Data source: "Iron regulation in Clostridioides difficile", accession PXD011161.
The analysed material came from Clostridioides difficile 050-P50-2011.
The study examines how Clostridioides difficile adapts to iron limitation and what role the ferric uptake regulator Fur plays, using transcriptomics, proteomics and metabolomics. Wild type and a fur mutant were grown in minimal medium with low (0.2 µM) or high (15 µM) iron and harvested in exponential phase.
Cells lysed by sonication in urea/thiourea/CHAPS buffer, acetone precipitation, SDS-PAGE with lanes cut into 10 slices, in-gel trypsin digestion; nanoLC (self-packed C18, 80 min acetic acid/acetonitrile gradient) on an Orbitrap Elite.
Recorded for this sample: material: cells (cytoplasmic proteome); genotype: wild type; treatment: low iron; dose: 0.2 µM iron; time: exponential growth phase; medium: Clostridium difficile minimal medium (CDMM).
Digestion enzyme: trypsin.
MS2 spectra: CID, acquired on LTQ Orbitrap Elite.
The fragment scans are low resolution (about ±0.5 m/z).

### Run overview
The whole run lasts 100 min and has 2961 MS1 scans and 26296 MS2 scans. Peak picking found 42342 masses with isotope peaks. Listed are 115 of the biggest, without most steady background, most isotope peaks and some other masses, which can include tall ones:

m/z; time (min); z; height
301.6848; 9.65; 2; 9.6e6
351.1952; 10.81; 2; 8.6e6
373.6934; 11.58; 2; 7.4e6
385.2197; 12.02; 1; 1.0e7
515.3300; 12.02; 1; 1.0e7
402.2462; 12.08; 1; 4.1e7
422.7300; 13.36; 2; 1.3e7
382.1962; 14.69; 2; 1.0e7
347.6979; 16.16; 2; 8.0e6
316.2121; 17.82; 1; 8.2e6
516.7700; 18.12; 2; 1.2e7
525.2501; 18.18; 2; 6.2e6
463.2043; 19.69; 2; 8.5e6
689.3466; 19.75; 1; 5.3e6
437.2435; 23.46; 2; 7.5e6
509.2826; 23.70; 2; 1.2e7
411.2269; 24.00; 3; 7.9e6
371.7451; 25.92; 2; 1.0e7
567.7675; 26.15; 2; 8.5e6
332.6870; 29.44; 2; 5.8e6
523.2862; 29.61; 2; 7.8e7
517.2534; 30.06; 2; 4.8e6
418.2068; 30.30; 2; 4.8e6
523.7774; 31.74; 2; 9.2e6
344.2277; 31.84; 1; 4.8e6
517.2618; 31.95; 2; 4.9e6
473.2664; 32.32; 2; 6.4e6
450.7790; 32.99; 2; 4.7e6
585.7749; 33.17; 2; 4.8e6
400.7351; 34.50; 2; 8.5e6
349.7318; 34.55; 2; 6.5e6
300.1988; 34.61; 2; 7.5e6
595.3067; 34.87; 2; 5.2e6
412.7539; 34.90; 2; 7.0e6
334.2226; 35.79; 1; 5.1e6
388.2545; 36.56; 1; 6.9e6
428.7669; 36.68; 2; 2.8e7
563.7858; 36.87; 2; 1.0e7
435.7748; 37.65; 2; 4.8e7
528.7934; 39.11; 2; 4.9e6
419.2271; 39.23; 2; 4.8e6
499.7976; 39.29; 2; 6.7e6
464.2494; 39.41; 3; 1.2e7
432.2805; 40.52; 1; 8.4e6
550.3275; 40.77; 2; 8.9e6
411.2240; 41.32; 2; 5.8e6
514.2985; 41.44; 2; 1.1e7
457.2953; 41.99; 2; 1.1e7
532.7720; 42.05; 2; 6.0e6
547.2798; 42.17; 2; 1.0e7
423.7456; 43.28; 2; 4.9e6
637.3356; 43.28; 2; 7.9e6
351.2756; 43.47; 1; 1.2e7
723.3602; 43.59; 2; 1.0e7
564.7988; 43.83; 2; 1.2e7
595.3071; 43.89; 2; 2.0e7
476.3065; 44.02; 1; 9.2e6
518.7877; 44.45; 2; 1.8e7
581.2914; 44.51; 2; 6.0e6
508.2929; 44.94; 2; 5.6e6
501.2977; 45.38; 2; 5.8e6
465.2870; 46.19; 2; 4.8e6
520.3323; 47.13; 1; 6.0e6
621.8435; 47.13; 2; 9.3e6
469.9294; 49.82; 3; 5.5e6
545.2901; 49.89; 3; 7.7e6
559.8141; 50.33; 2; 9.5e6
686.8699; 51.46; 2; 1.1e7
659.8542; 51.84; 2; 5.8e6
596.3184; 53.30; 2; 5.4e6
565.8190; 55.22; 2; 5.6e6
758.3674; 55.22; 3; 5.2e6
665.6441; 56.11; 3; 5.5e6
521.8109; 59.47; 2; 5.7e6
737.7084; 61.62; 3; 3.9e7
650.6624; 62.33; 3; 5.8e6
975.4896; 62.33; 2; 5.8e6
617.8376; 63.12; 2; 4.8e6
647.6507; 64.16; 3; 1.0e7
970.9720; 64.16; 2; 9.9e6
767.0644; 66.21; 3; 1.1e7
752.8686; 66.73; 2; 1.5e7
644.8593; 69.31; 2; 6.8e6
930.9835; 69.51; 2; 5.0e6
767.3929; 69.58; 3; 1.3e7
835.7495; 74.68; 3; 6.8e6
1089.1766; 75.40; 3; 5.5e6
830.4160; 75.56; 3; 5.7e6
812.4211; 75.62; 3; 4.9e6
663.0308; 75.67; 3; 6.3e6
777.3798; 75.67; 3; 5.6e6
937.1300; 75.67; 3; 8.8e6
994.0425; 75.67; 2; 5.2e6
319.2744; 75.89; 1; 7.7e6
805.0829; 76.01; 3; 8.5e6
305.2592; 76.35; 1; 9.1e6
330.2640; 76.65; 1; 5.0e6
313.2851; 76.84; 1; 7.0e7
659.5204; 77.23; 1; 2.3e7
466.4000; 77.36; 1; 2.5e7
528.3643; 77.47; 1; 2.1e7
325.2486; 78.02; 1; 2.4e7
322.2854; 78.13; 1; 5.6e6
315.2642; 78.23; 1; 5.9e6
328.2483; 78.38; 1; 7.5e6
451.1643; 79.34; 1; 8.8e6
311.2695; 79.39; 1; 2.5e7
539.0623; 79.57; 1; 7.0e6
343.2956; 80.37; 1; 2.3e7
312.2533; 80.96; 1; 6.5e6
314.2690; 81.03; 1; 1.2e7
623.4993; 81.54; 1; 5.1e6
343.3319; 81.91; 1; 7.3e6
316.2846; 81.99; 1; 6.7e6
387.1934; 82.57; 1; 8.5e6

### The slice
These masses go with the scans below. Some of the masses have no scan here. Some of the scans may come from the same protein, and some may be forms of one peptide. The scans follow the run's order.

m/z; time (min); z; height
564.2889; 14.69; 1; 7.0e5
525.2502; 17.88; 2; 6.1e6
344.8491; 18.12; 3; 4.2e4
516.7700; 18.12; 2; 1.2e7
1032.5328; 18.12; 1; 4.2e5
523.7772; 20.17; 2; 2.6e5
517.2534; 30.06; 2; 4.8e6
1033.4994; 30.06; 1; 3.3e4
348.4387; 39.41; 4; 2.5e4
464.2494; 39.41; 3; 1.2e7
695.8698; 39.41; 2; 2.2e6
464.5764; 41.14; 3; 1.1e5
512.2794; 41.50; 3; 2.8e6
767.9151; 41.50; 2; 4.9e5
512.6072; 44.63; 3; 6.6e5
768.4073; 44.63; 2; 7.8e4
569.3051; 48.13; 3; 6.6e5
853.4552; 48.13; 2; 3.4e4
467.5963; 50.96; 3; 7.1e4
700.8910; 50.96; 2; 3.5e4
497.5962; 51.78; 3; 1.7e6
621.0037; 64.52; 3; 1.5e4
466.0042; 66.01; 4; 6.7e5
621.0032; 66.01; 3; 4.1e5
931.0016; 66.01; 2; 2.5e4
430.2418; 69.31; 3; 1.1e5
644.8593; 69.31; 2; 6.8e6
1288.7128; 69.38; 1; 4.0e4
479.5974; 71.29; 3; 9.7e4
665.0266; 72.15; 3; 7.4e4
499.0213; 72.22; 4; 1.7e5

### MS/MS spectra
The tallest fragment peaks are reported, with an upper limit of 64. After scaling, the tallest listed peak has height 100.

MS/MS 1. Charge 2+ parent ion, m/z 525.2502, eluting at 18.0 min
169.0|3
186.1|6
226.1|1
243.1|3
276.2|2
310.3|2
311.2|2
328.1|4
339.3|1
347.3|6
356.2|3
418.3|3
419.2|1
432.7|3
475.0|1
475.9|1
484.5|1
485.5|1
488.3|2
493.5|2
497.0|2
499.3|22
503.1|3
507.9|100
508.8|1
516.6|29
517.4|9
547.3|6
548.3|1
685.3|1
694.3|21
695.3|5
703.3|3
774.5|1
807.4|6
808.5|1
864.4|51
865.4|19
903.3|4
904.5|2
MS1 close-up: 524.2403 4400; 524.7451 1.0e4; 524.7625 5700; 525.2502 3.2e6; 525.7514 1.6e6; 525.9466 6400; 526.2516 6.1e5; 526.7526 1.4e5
Interpreted peaks: 276.2 y2; 347.3 y3; 418.3 y4; 547.3 y5; 694.3 y6; 807.4 y7; 864.4 y8; 432.7 y8^2+; 497.0 y9^2+; 186.1 b2; 243.1 b3; 356.2 b4; 503.1 b5; 703.3 b7; 903.3 b9; 169.0 b2-NH3; 226.1 b3-NH3; 685.3 b7-H2O; 328.1 a4; 548.3 y5 iso1; 695.3 y6 iso1; 808.5 y7 iso1; 865.4 y8 iso1; 904.5 b9 iso1
What it could be:
1. GQGIM[Oxidation]EAAEK	99%

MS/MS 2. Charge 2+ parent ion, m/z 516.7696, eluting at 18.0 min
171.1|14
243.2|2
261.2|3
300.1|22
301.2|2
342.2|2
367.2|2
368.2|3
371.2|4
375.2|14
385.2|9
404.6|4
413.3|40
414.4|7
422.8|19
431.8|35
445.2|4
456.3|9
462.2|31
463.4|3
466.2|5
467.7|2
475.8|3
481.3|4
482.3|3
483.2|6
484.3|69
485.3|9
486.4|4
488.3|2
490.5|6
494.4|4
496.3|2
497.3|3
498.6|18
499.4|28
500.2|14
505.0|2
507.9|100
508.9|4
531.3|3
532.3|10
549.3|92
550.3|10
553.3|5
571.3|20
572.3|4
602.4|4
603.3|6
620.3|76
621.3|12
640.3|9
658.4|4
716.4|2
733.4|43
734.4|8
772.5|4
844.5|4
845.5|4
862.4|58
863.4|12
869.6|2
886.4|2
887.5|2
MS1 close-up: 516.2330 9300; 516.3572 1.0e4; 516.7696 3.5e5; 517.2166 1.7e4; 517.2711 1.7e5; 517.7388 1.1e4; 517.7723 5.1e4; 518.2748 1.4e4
Interpreted peaks: 261.2 y2; 375.2 y3; 462.2 y4; 549.3 y5; 620.3 y6; 733.4 y7; 367.2 y7^2+; 862.4 y8; 431.8 y8^2+; 481.3 y9^2+; 171.1 b2; 300.1 b3; 413.3 b4; 484.3 b5; 571.3 b6; 658.4 b7; 772.5 b8; 886.4 b9; 243.2 y2-H2O; 445.2 y4-NH3; 531.3 y5-H2O; 532.3 y5-NH3; 602.4 y6-H2O; 603.3 y6-NH3; 716.4 y7-NH3; 844.5 y8-H2O; 422.8 y8-H2O^2+; 466.2 b5-H2O; 553.3 b6-H2O; 640.3 b7-H2O; 385.2 a4; 456.3 a5; 507.9 prec-H2O^2+; 414.4 b4 iso1; 463.4 y4 iso1; 485.3 b5 iso1; 550.3 y5 iso1; 572.3 b6 iso1; 621.3 y6 iso1; 734.4 y7 iso1; 863.4 y8 iso1
What it could be:
1. AVELASSNNK	99%

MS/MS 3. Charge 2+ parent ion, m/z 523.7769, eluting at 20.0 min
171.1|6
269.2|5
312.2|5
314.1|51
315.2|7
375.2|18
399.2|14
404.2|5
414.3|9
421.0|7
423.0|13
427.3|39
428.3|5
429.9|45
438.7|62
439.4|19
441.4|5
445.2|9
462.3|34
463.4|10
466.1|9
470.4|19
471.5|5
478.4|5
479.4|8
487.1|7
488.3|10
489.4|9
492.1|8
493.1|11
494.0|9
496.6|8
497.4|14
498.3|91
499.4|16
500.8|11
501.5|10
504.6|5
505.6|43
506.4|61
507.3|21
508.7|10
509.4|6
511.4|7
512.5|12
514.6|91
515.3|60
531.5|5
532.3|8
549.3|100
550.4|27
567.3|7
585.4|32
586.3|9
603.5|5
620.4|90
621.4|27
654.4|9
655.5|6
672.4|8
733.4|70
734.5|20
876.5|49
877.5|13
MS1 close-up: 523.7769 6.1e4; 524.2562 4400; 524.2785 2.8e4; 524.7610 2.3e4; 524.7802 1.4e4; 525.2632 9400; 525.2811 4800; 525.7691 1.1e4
Compared with scan 2, the neutral mass is about 14.01 Da heavier. Shared peaks include scan 2's b2, y3, y4, y5, y6 and y7. Moved by the same mass: scan 2's b3 to 314.1, b4 to 427.3, b5 to 498.3, b6 to 585.4, b7 to 672.4.
Interpreted peaks: 375.2 y3; 462.3 y4; 549.3 y5; 620.4 y6; 733.4 y7; 876.5 y8; 438.7 y8^2+; 488.3 y9^2+; 171.1 b2; 314.1 b3; 427.3 b4; 498.3 b5; 585.4 b6; 672.4 b7; 445.2 y4-NH3; 567.3 b6-H2O; 654.4 b7-H2O; 399.2 a4; 514.6 prec-H2O^2+; 428.3 b4 iso1; 463.4 y4 iso1; 499.4 b5 iso1; 550.4 y5 iso1; 586.3 b6 iso1; 621.4 y6 iso1; 734.5 y7 iso1; 877.5 y8 iso1
What it could be:
1. AVE[Methyl]LASSNNK	90%

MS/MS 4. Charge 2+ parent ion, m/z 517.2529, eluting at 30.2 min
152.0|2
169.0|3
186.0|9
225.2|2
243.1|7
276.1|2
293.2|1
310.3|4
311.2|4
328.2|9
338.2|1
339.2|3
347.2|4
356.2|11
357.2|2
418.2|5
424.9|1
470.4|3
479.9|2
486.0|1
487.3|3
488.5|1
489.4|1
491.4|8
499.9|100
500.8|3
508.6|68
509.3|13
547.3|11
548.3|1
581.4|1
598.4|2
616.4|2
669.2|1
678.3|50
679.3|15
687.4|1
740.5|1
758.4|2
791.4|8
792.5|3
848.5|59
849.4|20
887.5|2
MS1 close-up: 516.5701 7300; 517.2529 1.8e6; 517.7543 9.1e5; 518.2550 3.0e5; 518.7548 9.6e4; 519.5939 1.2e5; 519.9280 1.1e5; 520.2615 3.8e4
Compared with scan 1, this peptide measures about 15.99 Da lighter. The peaks in common include scan 1's b2, b3, b4, y2, y3, y4 and y5. Shifted by that mass: that scan's b5 to 487.3, b7 to 687.4, b9 to 887.5, y6 to 678.3, y7 to 791.4.
Interpreted peaks: 276.1 y2; 347.2 y3; 418.2 y4; 547.3 y5; 678.3 y6; 791.4 y7; 848.5 y8; 186.0 b2; 243.1 b3; 356.2 b4; 487.3 b5; 687.4 b7; 758.4 b8; 887.5 b9; 169.0 b2-NH3; 339.2 b4-NH3; 470.4 b5-NH3; 328.2 a4; 508.6 prec-H2O^2+; 357.2 b4 iso1; 548.3 y5 iso1; 679.3 y6 iso1; 792.5 y7 iso1; 849.4 y8 iso1
What it could be:
1. GQGIMEAAEK	99%

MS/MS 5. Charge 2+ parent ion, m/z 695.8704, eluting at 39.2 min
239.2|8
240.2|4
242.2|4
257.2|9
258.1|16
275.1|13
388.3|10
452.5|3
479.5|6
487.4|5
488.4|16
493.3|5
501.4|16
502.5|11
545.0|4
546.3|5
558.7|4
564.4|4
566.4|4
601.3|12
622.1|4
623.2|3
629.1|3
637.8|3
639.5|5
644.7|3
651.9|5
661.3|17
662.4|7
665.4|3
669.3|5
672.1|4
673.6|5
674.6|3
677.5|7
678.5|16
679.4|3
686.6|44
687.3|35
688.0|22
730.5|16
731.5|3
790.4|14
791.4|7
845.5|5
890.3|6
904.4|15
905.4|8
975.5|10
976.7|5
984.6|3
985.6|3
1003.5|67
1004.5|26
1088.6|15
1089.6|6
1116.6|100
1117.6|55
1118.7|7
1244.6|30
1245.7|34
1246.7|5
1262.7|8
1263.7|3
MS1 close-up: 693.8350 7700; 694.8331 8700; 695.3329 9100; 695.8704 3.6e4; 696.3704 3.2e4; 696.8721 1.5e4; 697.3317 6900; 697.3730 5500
Interpreted peaks: 275.1 y2; 388.3 y3; 487.4 y4; 601.3 y5; 730.5 y6; 845.5 y7; 501.4 y8^2+; 546.3 b4; 661.3 b5; 790.4 b6; 904.4 b7; 1003.5 b8; 1116.6 b9; 1244.6 b10; 257.2 y2-H2O; 258.1 y2-NH3; 984.6 y8-NH3; 975.5 a8; 1088.6 a9; 686.6 prec-H2O^2+; 662.4 b5 iso1; 731.5 y6 iso1; 791.4 b6 iso1; 905.4 b7 iso1; 1004.5 b8 iso1; 1117.6 b9 iso1
What it could be:
1. LFERDENVIQK	99%

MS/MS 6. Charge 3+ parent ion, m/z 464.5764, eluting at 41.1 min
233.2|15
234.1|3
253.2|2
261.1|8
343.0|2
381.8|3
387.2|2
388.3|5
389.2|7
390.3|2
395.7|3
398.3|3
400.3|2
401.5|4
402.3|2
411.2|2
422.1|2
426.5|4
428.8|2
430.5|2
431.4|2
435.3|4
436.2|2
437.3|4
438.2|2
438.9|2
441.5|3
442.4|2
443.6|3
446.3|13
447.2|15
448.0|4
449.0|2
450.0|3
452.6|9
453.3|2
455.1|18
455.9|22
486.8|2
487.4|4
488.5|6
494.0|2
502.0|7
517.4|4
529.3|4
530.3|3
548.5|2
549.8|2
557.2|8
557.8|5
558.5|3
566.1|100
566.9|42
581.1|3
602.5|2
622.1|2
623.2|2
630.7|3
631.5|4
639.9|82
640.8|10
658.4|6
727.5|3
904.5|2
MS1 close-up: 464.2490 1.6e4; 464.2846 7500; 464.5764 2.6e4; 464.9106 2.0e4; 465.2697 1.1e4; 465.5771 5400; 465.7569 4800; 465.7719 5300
Interpreted peaks: 389.2 y3; 602.5 y5; 566.1 y9^2+; 639.9 y10^2+; 261.1 b2; 904.5 b7; 452.6 b7^2+; 557.2 y9-H2O^2+; 233.2 a2
What it could be:
1. LFERDENVIQ[Deamidated]K	70%
2. LFERDEN[Deamidated]VIQK	25%

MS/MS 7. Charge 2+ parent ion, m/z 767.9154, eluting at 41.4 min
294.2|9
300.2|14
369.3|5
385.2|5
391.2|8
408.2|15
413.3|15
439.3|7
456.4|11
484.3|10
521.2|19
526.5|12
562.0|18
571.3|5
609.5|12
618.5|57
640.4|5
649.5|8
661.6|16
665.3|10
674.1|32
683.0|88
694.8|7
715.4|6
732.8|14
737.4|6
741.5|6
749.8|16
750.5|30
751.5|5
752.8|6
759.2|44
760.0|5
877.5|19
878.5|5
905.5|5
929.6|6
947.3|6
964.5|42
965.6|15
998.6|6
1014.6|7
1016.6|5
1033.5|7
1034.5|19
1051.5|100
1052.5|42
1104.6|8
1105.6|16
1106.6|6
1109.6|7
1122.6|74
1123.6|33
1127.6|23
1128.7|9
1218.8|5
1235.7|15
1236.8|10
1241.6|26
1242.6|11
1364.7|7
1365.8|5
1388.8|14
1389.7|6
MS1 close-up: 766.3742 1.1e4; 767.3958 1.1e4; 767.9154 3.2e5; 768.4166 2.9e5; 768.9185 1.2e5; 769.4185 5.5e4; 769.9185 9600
Against scan 2, this peptide measures about 502.29 Da heavier. Shared peaks include that scan's b3, b4, b5 and b6. Moved by the same mass: scan 2's b9 to 1388.8 (b13 here), y3 to 877.5 (y7 here), y4 to 964.5 (y8 here), y5 to 1051.5 (y9 here), y6 to 1122.6 (y10 here).
Interpreted peaks: 294.2 y2; 408.2 y3; 521.2 y4; 649.5 y5; 877.5 y7; 439.3 y7^2+; 964.5 y8; 1051.5 y9; 526.5 y9^2+; 1122.6 y10; 562.0 y10^2+; 1235.7 y11; 618.5 y11^2+; 1364.7 y12; 683.0 y12^2+; 300.2 b3; 413.3 b4; 484.3 b5; 571.3 b6; 1014.6 b10; 1127.6 b11; 1241.6 b12; 1388.8 b13; 391.2 y3-NH3; 1033.5 y9-H2O; 1034.5 y9-NH3; 1104.6 y10-H2O; 1105.6 y10-NH3; 1218.8 y11-NH3; 609.5 y11-H2O^2+; 640.4 b7-H2O; 1109.6 b11-H2O; 385.2 a4; 456.4 a5; 759.2 prec-H2O^2+; 878.5 y7 iso1; 965.6 y8 iso1; 1052.5 y9 iso1; 1106.6 y10-NH3 iso1; 1123.6 y10 iso1; 1128.7 b11 iso1; 1236.8 y11 iso1; 1242.6 b12 iso1; 1365.8 y12 iso1; 1389.7 b13 iso1
What it could be:
1. AVELASSNNKLNFK	99%

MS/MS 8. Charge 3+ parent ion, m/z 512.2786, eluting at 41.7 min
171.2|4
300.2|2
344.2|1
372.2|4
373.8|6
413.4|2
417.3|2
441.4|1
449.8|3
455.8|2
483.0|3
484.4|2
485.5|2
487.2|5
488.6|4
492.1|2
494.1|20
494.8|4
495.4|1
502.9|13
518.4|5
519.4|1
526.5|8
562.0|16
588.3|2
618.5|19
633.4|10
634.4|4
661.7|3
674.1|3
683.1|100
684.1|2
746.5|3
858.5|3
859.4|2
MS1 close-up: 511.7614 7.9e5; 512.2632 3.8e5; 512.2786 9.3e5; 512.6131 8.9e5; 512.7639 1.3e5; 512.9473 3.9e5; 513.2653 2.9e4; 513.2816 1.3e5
Same neutral mass as scan 7, in a different charge state and at about the same time. Recurring here: that scan's b3, b4, y9^2+, y10^2+, y11^2+ and y12^2+.
Interpreted peaks: 526.5 y9^2+; 562.0 y10^2+; 618.5 y11^2+; 683.1 y12^2+; 455.8 y12^3+; 171.2 b2; 300.2 b3; 413.4 b4; 746.5 y6-NH3
What it could be:
1. AVELASSNNKLNFK	90%

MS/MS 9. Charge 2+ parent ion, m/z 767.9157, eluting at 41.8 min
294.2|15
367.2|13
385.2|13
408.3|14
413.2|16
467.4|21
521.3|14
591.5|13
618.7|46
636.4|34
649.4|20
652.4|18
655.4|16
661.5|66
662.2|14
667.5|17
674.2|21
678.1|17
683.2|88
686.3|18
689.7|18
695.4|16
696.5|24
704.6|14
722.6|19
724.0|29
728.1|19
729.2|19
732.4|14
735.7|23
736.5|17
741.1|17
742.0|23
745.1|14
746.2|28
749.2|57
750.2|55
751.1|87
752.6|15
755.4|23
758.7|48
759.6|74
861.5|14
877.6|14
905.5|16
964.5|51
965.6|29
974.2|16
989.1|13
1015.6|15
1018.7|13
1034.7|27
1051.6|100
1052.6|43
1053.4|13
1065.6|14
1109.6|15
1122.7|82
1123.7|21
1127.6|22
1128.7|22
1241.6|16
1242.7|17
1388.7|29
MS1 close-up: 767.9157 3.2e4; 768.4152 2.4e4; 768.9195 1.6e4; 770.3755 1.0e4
Same precursor as scan 7 and at about the same time. The peaks in common include that scan's y4, y5, y7, y8, y9, y10, y11^2+ and y12^2+.
Interpreted peaks: 294.2 y2; 408.3 y3; 521.3 y4; 649.4 y5; 877.6 y7; 964.5 y8; 1051.6 y9; 1122.7 y10; 618.7 y11^2+; 683.2 y12^2+; 732.4 y13^2+; 413.2 b4; 1127.6 b11; 1241.6 b12; 1388.7 b13; 755.4 b8-NH3; 1109.6 b11-H2O; 385.2 a4; 758.7 prec-H2O^2+; 965.6 y8 iso1; 1052.6 y9 iso1; 1123.7 y10 iso1
What it could be:
1. AVELASSNNKLNFK	99%

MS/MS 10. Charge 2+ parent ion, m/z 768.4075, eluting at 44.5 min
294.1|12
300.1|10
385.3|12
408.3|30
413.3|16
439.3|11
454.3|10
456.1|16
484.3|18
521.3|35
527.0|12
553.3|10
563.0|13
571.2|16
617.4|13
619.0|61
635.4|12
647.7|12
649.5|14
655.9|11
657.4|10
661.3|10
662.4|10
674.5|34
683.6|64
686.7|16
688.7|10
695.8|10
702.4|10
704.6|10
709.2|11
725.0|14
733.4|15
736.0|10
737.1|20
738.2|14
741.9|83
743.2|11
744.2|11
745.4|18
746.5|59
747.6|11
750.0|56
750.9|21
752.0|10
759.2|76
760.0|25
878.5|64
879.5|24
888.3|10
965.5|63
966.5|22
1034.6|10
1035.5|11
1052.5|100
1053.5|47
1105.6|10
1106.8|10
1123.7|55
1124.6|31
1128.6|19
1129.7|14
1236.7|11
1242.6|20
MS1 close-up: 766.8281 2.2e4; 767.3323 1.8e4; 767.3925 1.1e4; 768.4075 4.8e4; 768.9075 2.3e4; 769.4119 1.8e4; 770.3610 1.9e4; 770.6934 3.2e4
Relative to scan 9, this peptide measures about 0.98 Da heavier. Recurring here: that scan's b4, y2, y3, y4, y5, y11^2+ and y12^2+.
Interpreted peaks: 294.1 y2; 408.3 y3; 521.3 y4; 649.5 y5; 878.5 y7; 965.5 y8; 1052.5 y9; 527.0 y9^2+; 1123.7 y10; 1236.7 y11; 619.0 y11^2+; 683.6 y12^2+; 300.1 b3; 413.3 b4; 484.3 b5; 571.2 b6; 1128.6 b11; 1242.6 b12; 745.4 y6-H2O; 746.5 y6-NH3; 1035.5 y9-NH3; 1105.6 y10-H2O; 553.3 b6-H2O; 385.3 a4; 759.2 prec-H2O^2+; 747.6 y6-NH3 iso1; 879.5 y7 iso1; 966.5 y8 iso1; 1053.5 y9 iso1; 1124.6 y10 iso1; 1129.7 b11 iso1
What it could be:
1. AVELASSN[Deamidated]NKLNFK	50%
2. AVELASSNN[Deamidated]KLNFK	45%

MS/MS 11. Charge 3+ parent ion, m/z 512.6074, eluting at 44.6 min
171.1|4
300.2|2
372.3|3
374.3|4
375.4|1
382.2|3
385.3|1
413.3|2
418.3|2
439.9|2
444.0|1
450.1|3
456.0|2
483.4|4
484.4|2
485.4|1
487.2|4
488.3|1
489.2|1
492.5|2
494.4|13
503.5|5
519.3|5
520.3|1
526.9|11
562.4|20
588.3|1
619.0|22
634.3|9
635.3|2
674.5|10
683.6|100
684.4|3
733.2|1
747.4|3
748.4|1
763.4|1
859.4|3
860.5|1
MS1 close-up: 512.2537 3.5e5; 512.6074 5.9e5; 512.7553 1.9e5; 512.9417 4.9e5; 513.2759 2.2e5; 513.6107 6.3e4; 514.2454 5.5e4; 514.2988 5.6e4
Relative to scan 9, this peptide measures about 0.98 Da heavier. Shared peaks include that scan's b4, y11^2+ and y12^2+.
Interpreted peaks: 382.2 y6^2+; 439.9 y7^2+; 526.9 y9^2+; 562.4 y10^2+; 619.0 y11^2+; 683.6 y12^2+; 171.1 b2; 300.2 b3; 413.3 b4; 503.5 y4-H2O; 674.5 y12-H2O^2+
What it could be:
1. AVELASSN[Deamidated]NKLNFK	85%
2. AVELASSNN[Deamidated]KLNFK	5%
3. AVELASSNNKLN[Deamidated]FK	5%

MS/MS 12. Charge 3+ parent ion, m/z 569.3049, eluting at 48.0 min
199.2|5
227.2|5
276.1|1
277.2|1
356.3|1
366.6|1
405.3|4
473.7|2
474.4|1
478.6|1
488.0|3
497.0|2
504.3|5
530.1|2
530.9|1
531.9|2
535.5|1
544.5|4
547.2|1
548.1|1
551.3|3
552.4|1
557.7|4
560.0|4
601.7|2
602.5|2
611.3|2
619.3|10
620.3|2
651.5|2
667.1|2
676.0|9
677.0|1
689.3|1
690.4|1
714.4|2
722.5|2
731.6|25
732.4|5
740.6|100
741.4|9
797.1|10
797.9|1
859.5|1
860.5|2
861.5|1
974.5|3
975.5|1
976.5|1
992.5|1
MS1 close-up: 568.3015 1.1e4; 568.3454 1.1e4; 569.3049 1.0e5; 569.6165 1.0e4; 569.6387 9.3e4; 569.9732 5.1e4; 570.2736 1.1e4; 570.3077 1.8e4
Interpreted peaks: 405.3 y3; 504.3 y4; 619.3 y5; 497.0 y8^2+; 611.3 y10^2+; 676.0 y11^2+; 740.6 y12^2+; 797.1 y13^2+; 227.2 b2; 974.5 b8; 544.5 b9^2+; 651.5 b11^2+; 731.6 y12-H2O^2+; 199.2 a2; 620.3 y5 iso1; 975.5 b8 iso1
What it could be:
1. IIEEKTPYIDVETR	99%

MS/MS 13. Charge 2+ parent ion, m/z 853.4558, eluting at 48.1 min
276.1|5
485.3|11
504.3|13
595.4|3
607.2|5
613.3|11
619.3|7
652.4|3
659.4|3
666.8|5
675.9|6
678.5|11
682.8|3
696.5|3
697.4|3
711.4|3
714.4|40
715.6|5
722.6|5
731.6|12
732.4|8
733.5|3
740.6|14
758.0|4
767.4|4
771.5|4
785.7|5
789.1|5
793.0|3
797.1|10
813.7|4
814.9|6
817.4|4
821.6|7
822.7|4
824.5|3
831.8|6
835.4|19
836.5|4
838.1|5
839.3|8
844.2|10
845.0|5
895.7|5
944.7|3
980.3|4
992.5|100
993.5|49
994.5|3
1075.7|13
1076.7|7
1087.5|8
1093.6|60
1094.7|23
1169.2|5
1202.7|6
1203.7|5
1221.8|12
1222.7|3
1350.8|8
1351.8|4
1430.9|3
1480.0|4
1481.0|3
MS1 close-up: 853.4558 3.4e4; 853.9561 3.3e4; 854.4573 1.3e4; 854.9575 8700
Same neutral mass as scan 12, at another charge and at about the same time. Recurring here: scan 12's y4, y5, y11^2+, y12^2+ and y13^2+.
Interpreted peaks: 276.1 y2; 504.3 y4; 619.3 y5; 732.4 y6; 992.5 y8; 1093.6 y9; 1221.8 y10; 1350.8 y11; 675.9 y11^2+; 740.6 y12^2+; 797.1 y13^2+; 485.3 b4; 613.3 b5; 714.4 b6; 1087.5 b9; 1202.7 b10; 1430.9 b12; 1075.7 y9-H2O; 731.6 y12-H2O^2+; 595.4 b5-H2O; 696.5 b6-H2O; 697.4 b6-NH3; 844.2 prec-H2O^2+; 715.6 b6 iso1; 733.5 y6 iso1; 993.5 y8 iso1; 1076.7 y9-H2O iso1; 1094.7 y9 iso1; 1222.7 y10 iso1; 1351.8 y11 iso1
What it could be:
1. IIEEKTPYIDVETR	99%

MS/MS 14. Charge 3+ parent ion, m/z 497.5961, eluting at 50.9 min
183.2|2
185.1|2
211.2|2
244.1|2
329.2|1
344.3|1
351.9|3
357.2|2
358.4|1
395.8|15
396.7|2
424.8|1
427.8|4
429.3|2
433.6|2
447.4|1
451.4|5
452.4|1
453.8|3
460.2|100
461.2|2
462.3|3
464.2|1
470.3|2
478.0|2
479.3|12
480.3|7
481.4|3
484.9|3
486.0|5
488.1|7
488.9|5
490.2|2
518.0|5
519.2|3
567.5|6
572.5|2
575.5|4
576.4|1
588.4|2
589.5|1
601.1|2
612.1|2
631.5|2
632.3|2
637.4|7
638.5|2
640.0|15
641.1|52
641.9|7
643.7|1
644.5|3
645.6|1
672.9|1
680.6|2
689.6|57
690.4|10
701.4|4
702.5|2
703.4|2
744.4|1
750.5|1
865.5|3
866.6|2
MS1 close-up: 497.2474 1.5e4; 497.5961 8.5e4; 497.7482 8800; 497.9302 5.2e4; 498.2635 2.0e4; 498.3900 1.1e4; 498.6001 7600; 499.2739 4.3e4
Interpreted peaks: 575.5 y5; 395.8 y7^2+; 518.0 y9^2+; 567.5 y10^2+; 641.1 y11^2+; 689.6 y12^2+; 572.5 b5; 701.4 b6; 460.2 y4 or y8^2+; 576.4 y5 iso1; 702.5 b6 iso1
What it could be:
1. LPFVDESKDAIEK	99%

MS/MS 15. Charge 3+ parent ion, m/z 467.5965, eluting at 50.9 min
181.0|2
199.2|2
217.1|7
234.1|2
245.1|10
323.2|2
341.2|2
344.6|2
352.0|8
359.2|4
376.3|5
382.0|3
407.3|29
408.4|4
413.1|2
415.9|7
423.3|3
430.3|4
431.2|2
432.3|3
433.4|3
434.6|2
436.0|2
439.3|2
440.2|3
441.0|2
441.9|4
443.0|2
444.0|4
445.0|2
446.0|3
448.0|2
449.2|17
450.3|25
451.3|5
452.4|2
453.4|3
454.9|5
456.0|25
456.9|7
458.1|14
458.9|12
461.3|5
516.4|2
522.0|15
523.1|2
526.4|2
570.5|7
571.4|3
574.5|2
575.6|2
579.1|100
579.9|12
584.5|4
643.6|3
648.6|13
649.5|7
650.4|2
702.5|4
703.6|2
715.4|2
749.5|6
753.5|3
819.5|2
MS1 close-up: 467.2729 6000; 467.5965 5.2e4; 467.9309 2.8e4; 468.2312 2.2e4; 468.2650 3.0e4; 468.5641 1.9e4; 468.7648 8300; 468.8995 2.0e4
Interpreted peaks: 234.1 y2; 461.3 y4; 574.5 y5; 702.5 y6; 415.9 y7^2+; 522.0 y9^2+; 579.1 y10^2+; 245.1 b2; 359.2 b3; 458.1 b4; 703.6 y6 iso1
What it could be:
1. DENVIQKLNISK	99%

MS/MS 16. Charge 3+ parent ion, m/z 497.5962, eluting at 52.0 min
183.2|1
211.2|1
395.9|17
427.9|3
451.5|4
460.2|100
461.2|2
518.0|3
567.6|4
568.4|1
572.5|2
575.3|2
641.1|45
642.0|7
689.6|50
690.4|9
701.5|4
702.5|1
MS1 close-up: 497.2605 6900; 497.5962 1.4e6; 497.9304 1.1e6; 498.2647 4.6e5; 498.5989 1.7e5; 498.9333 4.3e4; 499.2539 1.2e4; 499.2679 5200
The same precursor as scan 14. Recurring here: that scan's b5, b6, y5, y7^2+, y9^2+, y10^2+, y11^2+ and y12^2+.
Interpreted peaks: 575.3 y5; 395.9 y7^2+; 518.0 y9^2+; 567.6 y10^2+; 641.1 y11^2+; 427.9 y11^3+; 689.6 y12^2+; 211.2 b2; 572.5 b5; 701.5 b6; 451.5 y8-H2O^2+; 702.5 b6 iso1
What it could be:
1. LPFVDESKDAIEK	99%

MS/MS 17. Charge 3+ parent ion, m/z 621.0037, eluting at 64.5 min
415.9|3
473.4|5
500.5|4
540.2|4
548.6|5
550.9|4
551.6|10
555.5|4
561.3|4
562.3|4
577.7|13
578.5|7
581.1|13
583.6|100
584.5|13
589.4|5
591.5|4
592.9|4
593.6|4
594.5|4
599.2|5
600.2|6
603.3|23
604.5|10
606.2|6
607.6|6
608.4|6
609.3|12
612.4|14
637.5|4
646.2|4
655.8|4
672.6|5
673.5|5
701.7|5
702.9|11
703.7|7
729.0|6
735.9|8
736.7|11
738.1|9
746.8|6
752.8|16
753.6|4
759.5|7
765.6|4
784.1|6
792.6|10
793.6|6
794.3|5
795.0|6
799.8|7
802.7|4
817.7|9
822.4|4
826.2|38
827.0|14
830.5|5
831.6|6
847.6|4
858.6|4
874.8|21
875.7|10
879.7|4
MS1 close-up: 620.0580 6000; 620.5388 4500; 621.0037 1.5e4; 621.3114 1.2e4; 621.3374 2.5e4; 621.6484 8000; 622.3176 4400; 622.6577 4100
Compared with scan 16, the neutral mass is about 370.22 Da heavier. Moved by the same mass, divided by the ion's charge: scan 16's y7^2+ to 581.1 (y10^2+ here), y9^2+ to 702.9 (y12^2+ here), y10^2+ to 752.8 (y13^2+ here), y11^2+ to 826.2 (y14^2+ here), y12^2+ to 874.8 (y15^2+ here).
Interpreted peaks: 759.5 y6; 830.5 y7; 581.1 y10^2+; 702.9 y12^2+; 752.8 y13^2+; 826.2 y14^2+; 874.8 y15^2+; 583.6 y15^3+; 736.7 b13^2+
What it could be:
1. LPFVDESKDAIEKIEK	99%

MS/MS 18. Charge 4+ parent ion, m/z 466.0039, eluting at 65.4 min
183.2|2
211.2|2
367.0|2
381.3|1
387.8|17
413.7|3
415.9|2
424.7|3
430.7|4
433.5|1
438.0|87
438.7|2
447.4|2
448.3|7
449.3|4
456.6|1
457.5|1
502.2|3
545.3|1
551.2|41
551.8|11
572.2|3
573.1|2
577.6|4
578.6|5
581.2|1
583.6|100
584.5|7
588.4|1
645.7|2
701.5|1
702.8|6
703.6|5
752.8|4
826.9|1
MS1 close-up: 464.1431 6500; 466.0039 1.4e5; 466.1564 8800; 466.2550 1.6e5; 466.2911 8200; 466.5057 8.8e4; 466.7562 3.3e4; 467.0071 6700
The same neutral mass as scan 17, in a different charge state. The peaks in common include that scan's y12^2+, y13^2+ and y15^3+.
Interpreted peaks: 415.9 y7^2+; 387.8 y10^3+; 430.7 y11^3+; 702.8 y12^2+; 752.8 y13^2+; 502.2 y13^3+; 551.2 y14^3+; 583.6 y15^3+; 572.2 b5; 551.8 b10^2+
What it could be:
1. LPFVDESKDAIEKIEK	99%

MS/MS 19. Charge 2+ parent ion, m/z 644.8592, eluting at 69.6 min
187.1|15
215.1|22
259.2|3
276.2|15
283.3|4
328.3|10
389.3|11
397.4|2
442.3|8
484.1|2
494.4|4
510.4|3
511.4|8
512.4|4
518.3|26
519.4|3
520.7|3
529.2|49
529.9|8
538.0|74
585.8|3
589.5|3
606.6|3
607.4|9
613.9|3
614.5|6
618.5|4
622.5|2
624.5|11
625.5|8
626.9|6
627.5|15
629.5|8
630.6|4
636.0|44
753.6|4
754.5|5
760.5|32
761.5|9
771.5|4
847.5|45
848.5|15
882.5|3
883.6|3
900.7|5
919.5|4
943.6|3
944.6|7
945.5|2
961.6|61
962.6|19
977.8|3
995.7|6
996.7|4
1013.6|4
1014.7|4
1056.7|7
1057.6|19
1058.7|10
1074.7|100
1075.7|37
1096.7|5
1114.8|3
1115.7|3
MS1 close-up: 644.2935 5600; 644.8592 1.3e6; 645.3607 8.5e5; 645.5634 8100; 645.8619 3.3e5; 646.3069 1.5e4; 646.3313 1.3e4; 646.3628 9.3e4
Interpreted peaks: 276.2 y2; 389.3 y3; 518.3 y4; 760.5 y6; 847.5 y7; 961.6 y8; 1074.7 y9; 538.0 y9^2+; 215.1 b2; 328.3 b3; 442.3 b4; 771.5 b7; 900.7 b8; 1013.6 b9; 1114.8 b10; 259.2 y2-NH3; 943.6 y8-H2O; 944.6 y8-NH3; 1056.7 y9-H2O; 1057.6 y9-NH3; 511.4 b5-H2O; 624.5 b6-H2O; 753.6 b7-H2O; 754.5 b7-NH3; 882.5 b8-H2O; 995.7 b9-H2O; 1096.7 b10-H2O; 187.1 a2; 614.5 a6; 529.2 b5 or y9-H2O^2+; 636.0 prec-H2O^2+; 519.4 y4 iso1; 761.5 y6 iso1; 848.5 y7 iso1; 945.5 y8-NH3 iso1; 962.6 y8 iso1; 996.7 b9-H2O iso1; 1058.7 y9-NH3 iso1; 1075.7 y9 iso1; 1115.7 b10 iso1
What it could be:
1. TILNSIEEITR	99%

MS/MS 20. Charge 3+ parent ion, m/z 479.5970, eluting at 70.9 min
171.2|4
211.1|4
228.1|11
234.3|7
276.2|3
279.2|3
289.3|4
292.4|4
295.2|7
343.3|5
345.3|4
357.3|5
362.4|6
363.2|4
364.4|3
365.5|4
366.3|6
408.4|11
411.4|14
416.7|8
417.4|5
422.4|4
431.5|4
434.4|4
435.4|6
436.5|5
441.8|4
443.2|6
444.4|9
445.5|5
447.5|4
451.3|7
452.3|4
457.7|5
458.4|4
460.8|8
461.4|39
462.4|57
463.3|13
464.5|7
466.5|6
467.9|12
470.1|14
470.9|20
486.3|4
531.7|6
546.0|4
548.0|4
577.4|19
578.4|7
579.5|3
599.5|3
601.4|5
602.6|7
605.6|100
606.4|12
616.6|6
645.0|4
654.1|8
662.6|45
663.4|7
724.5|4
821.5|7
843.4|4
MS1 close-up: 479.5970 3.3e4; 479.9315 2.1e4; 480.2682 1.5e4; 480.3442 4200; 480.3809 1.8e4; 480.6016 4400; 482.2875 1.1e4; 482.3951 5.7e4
Interpreted peaks: 234.3 y2; 577.4 y5; 724.5 y6; 821.5 y7; 411.4 y7^2+; 467.9 y8^2+; 605.6 y10^2+; 662.6 y11^2+; 228.1 b2; 616.6 b5; 345.3 y3-H2O; 578.4 y5 iso1
What it could be:
1. LNFKLPFVDESK	99%

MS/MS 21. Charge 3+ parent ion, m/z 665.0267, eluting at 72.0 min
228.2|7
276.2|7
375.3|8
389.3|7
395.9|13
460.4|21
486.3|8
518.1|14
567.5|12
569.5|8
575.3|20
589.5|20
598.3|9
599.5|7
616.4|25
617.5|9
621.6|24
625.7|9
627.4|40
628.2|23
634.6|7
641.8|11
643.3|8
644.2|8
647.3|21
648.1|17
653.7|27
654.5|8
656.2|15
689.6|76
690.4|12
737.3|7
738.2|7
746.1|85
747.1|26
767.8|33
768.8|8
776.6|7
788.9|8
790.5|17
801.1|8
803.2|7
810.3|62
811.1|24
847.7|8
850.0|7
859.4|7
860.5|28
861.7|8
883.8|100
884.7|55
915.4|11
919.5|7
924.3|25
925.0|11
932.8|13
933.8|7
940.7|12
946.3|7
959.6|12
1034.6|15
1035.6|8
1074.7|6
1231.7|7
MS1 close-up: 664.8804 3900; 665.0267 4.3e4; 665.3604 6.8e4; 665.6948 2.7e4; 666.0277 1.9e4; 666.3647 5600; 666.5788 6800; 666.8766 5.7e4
Against scan 16, the neutral mass is about 502.29 Da heavier. Shared peaks include scan 16's y5, y7^2+, y9^2+, y10^2+ and y12^2+. Moved by the same mass: scan 16's b5 to 1074.7 (b9 here).
Interpreted peaks: 276.2 y2; 389.3 y3; 460.4 y4; 575.3 y5; 790.5 y7; 395.9 y7^2+; 919.5 y8; 1034.6 y9; 518.1 y9^2+; 567.5 y10^2+; 689.6 y12^2+; 746.1 y13^2+; 810.3 y14^2+; 883.8 y15^2+; 589.5 y15^3+; 940.7 y16^2+; 627.4 y16^3+; 228.2 b2; 375.3 b3; 616.4 b5; 860.5 b7; 959.6 b8; 1074.7 b9; 767.8 b13^2+; 803.2 b14^2+; 859.4 b15^2+; 924.3 b16^2+; 801.1 y14-H2O^2+; 486.3 b4-NH3; 599.5 b5-NH3; 617.5 b5 iso1; 861.7 b7 iso1; 1035.6 y9 iso1
What it could be:
1. LNFKLPFVDESKDAIEK	99%

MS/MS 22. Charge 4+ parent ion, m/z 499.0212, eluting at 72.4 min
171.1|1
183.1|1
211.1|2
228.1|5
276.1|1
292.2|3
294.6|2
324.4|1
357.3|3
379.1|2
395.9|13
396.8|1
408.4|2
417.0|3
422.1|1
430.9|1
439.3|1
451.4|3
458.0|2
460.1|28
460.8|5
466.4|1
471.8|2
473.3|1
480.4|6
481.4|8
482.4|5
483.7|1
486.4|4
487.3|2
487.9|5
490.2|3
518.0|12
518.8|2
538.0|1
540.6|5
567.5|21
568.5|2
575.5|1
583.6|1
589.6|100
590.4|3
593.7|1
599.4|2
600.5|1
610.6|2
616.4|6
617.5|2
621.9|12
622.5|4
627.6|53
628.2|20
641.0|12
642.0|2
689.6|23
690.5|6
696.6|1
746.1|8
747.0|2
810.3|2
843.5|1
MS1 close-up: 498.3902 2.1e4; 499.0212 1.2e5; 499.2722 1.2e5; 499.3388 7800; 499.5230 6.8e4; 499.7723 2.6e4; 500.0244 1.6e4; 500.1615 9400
Same neutral mass as scan 21, in a different charge state and at about the same time. Shared peaks include that scan's b5, y7^2+, y9^2+, y10^2+, y12^2+, y13^2+, y15^3+ and y16^3+.
Interpreted peaks: 395.9 y7^2+; 518.0 y9^2+; 567.5 y10^2+; 641.0 y11^2+; 689.6 y12^2+; 746.1 y13^2+; 589.6 y15^3+; 627.6 y16^3+; 228.1 b2; 616.4 b5; 480.4 b8^2+; 211.1 b2-NH3; 617.5 b5 iso1
What it could be:
1. LNFKLPFVDESKDAIEK	99%

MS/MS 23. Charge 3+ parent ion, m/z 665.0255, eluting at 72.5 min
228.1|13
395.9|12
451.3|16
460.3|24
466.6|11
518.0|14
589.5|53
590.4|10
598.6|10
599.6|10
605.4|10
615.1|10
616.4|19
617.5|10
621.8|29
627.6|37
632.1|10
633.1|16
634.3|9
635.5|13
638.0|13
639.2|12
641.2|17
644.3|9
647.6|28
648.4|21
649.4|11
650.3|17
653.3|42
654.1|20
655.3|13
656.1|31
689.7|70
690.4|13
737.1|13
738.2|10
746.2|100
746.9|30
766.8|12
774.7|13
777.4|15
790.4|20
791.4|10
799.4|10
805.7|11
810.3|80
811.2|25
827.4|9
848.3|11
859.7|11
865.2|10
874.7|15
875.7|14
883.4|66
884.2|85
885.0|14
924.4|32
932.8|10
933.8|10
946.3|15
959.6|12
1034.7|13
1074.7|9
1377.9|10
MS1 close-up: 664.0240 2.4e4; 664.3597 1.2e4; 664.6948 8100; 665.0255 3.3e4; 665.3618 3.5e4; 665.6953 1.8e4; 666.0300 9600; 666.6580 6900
Same neutral mass as scan 22, at another charge and at about the same time. Recurring here: scan 22's b5, y7^2+, y9^2+, y11^2+, y12^2+, y13^2+, y15^3+ and y16^3+.
Interpreted peaks: 790.4 y7; 395.9 y7^2+; 1034.7 y9; 518.0 y9^2+; 641.2 y11^2+; 1377.9 y12; 689.7 y12^2+; 746.2 y13^2+; 810.3 y14^2+; 883.4 y15^2+; 589.5 y15^3+; 627.6 y16^3+; 228.1 b2; 616.4 b5; 959.6 b8; 1074.7 b9; 859.7 b15^2+; 924.4 b16^2+; 460.3 y4 or y8^2+; 791.4 y7 iso1
What it could be:
1. LNFKLPFVDESKDAIEK	99%

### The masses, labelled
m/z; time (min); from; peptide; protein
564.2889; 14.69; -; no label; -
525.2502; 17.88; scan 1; GQGIM[Oxidation]EAAEK; feoB1
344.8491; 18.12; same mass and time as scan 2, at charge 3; AVELASSNNK; feoB1
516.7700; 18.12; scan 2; AVELASSNNK; feoB1
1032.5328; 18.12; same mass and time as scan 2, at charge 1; AVELASSNNK; feoB1
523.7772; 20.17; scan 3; AVE[Methyl]LASSNNK; feoB1
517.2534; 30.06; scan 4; GQGIMEAAEK; feoB1
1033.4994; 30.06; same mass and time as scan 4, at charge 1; GQGIMEAAEK; feoB1
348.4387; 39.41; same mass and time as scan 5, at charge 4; LFERDENVIQK; feoB1
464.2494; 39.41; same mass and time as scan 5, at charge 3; LFERDENVIQK; feoB1
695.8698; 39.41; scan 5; LFERDENVIQK; feoB1
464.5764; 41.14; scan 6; LFERDENVIQ[Deamidated]K (site uncertain); feoB1
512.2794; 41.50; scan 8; AVELASSNNKLNFK; feoB1
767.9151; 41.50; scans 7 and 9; AVELASSNNKLNFK; feoB1
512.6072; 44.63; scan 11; AVELASSN[Deamidated]NKLNFK (site uncertain); feoB1
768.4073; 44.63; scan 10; AVELASSN[Deamidated]NKLNFK (site uncertain); feoB1
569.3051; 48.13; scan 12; IIEEKTPYIDVETR; feoB1
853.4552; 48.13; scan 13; IIEEKTPYIDVETR; feoB1
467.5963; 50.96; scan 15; DENVIQKLNISK; feoB1
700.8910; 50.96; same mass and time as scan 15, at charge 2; DENVIQKLNISK; feoB1
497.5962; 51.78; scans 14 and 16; LPFVDESKDAIEK; feoB1
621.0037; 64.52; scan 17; LPFVDESKDAIEKIEK; feoB1
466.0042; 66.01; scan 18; LPFVDESKDAIEKIEK; feoB1
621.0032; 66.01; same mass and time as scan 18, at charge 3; LPFVDESKDAIEKIEK; feoB1
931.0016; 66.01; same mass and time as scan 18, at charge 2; LPFVDESKDAIEKIEK; feoB1
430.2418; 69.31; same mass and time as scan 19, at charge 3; TILNSIEEITR; feoB1
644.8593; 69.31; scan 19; TILNSIEEITR; feoB1
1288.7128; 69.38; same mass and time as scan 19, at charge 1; TILNSIEEITR; feoB1
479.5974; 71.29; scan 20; LNFKLPFVDESK; feoB1
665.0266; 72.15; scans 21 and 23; LNFKLPFVDESKDAIEK; feoB1
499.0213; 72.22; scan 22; LNFKLPFVDESKDAIEK; feoB1

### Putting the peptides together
- Scans 1, 2, 3, 4, 5, 6, 7, 8, 9, 10, 11, 12, 13, 14, 15, 16, 17, 18, 19, 20, 21, 22 and 23: 11 peptides of Ferrous iron transport protein B (feoB1, Q18BZ8). These scans cover residues 147-200 and 206-232 of its 718 residues.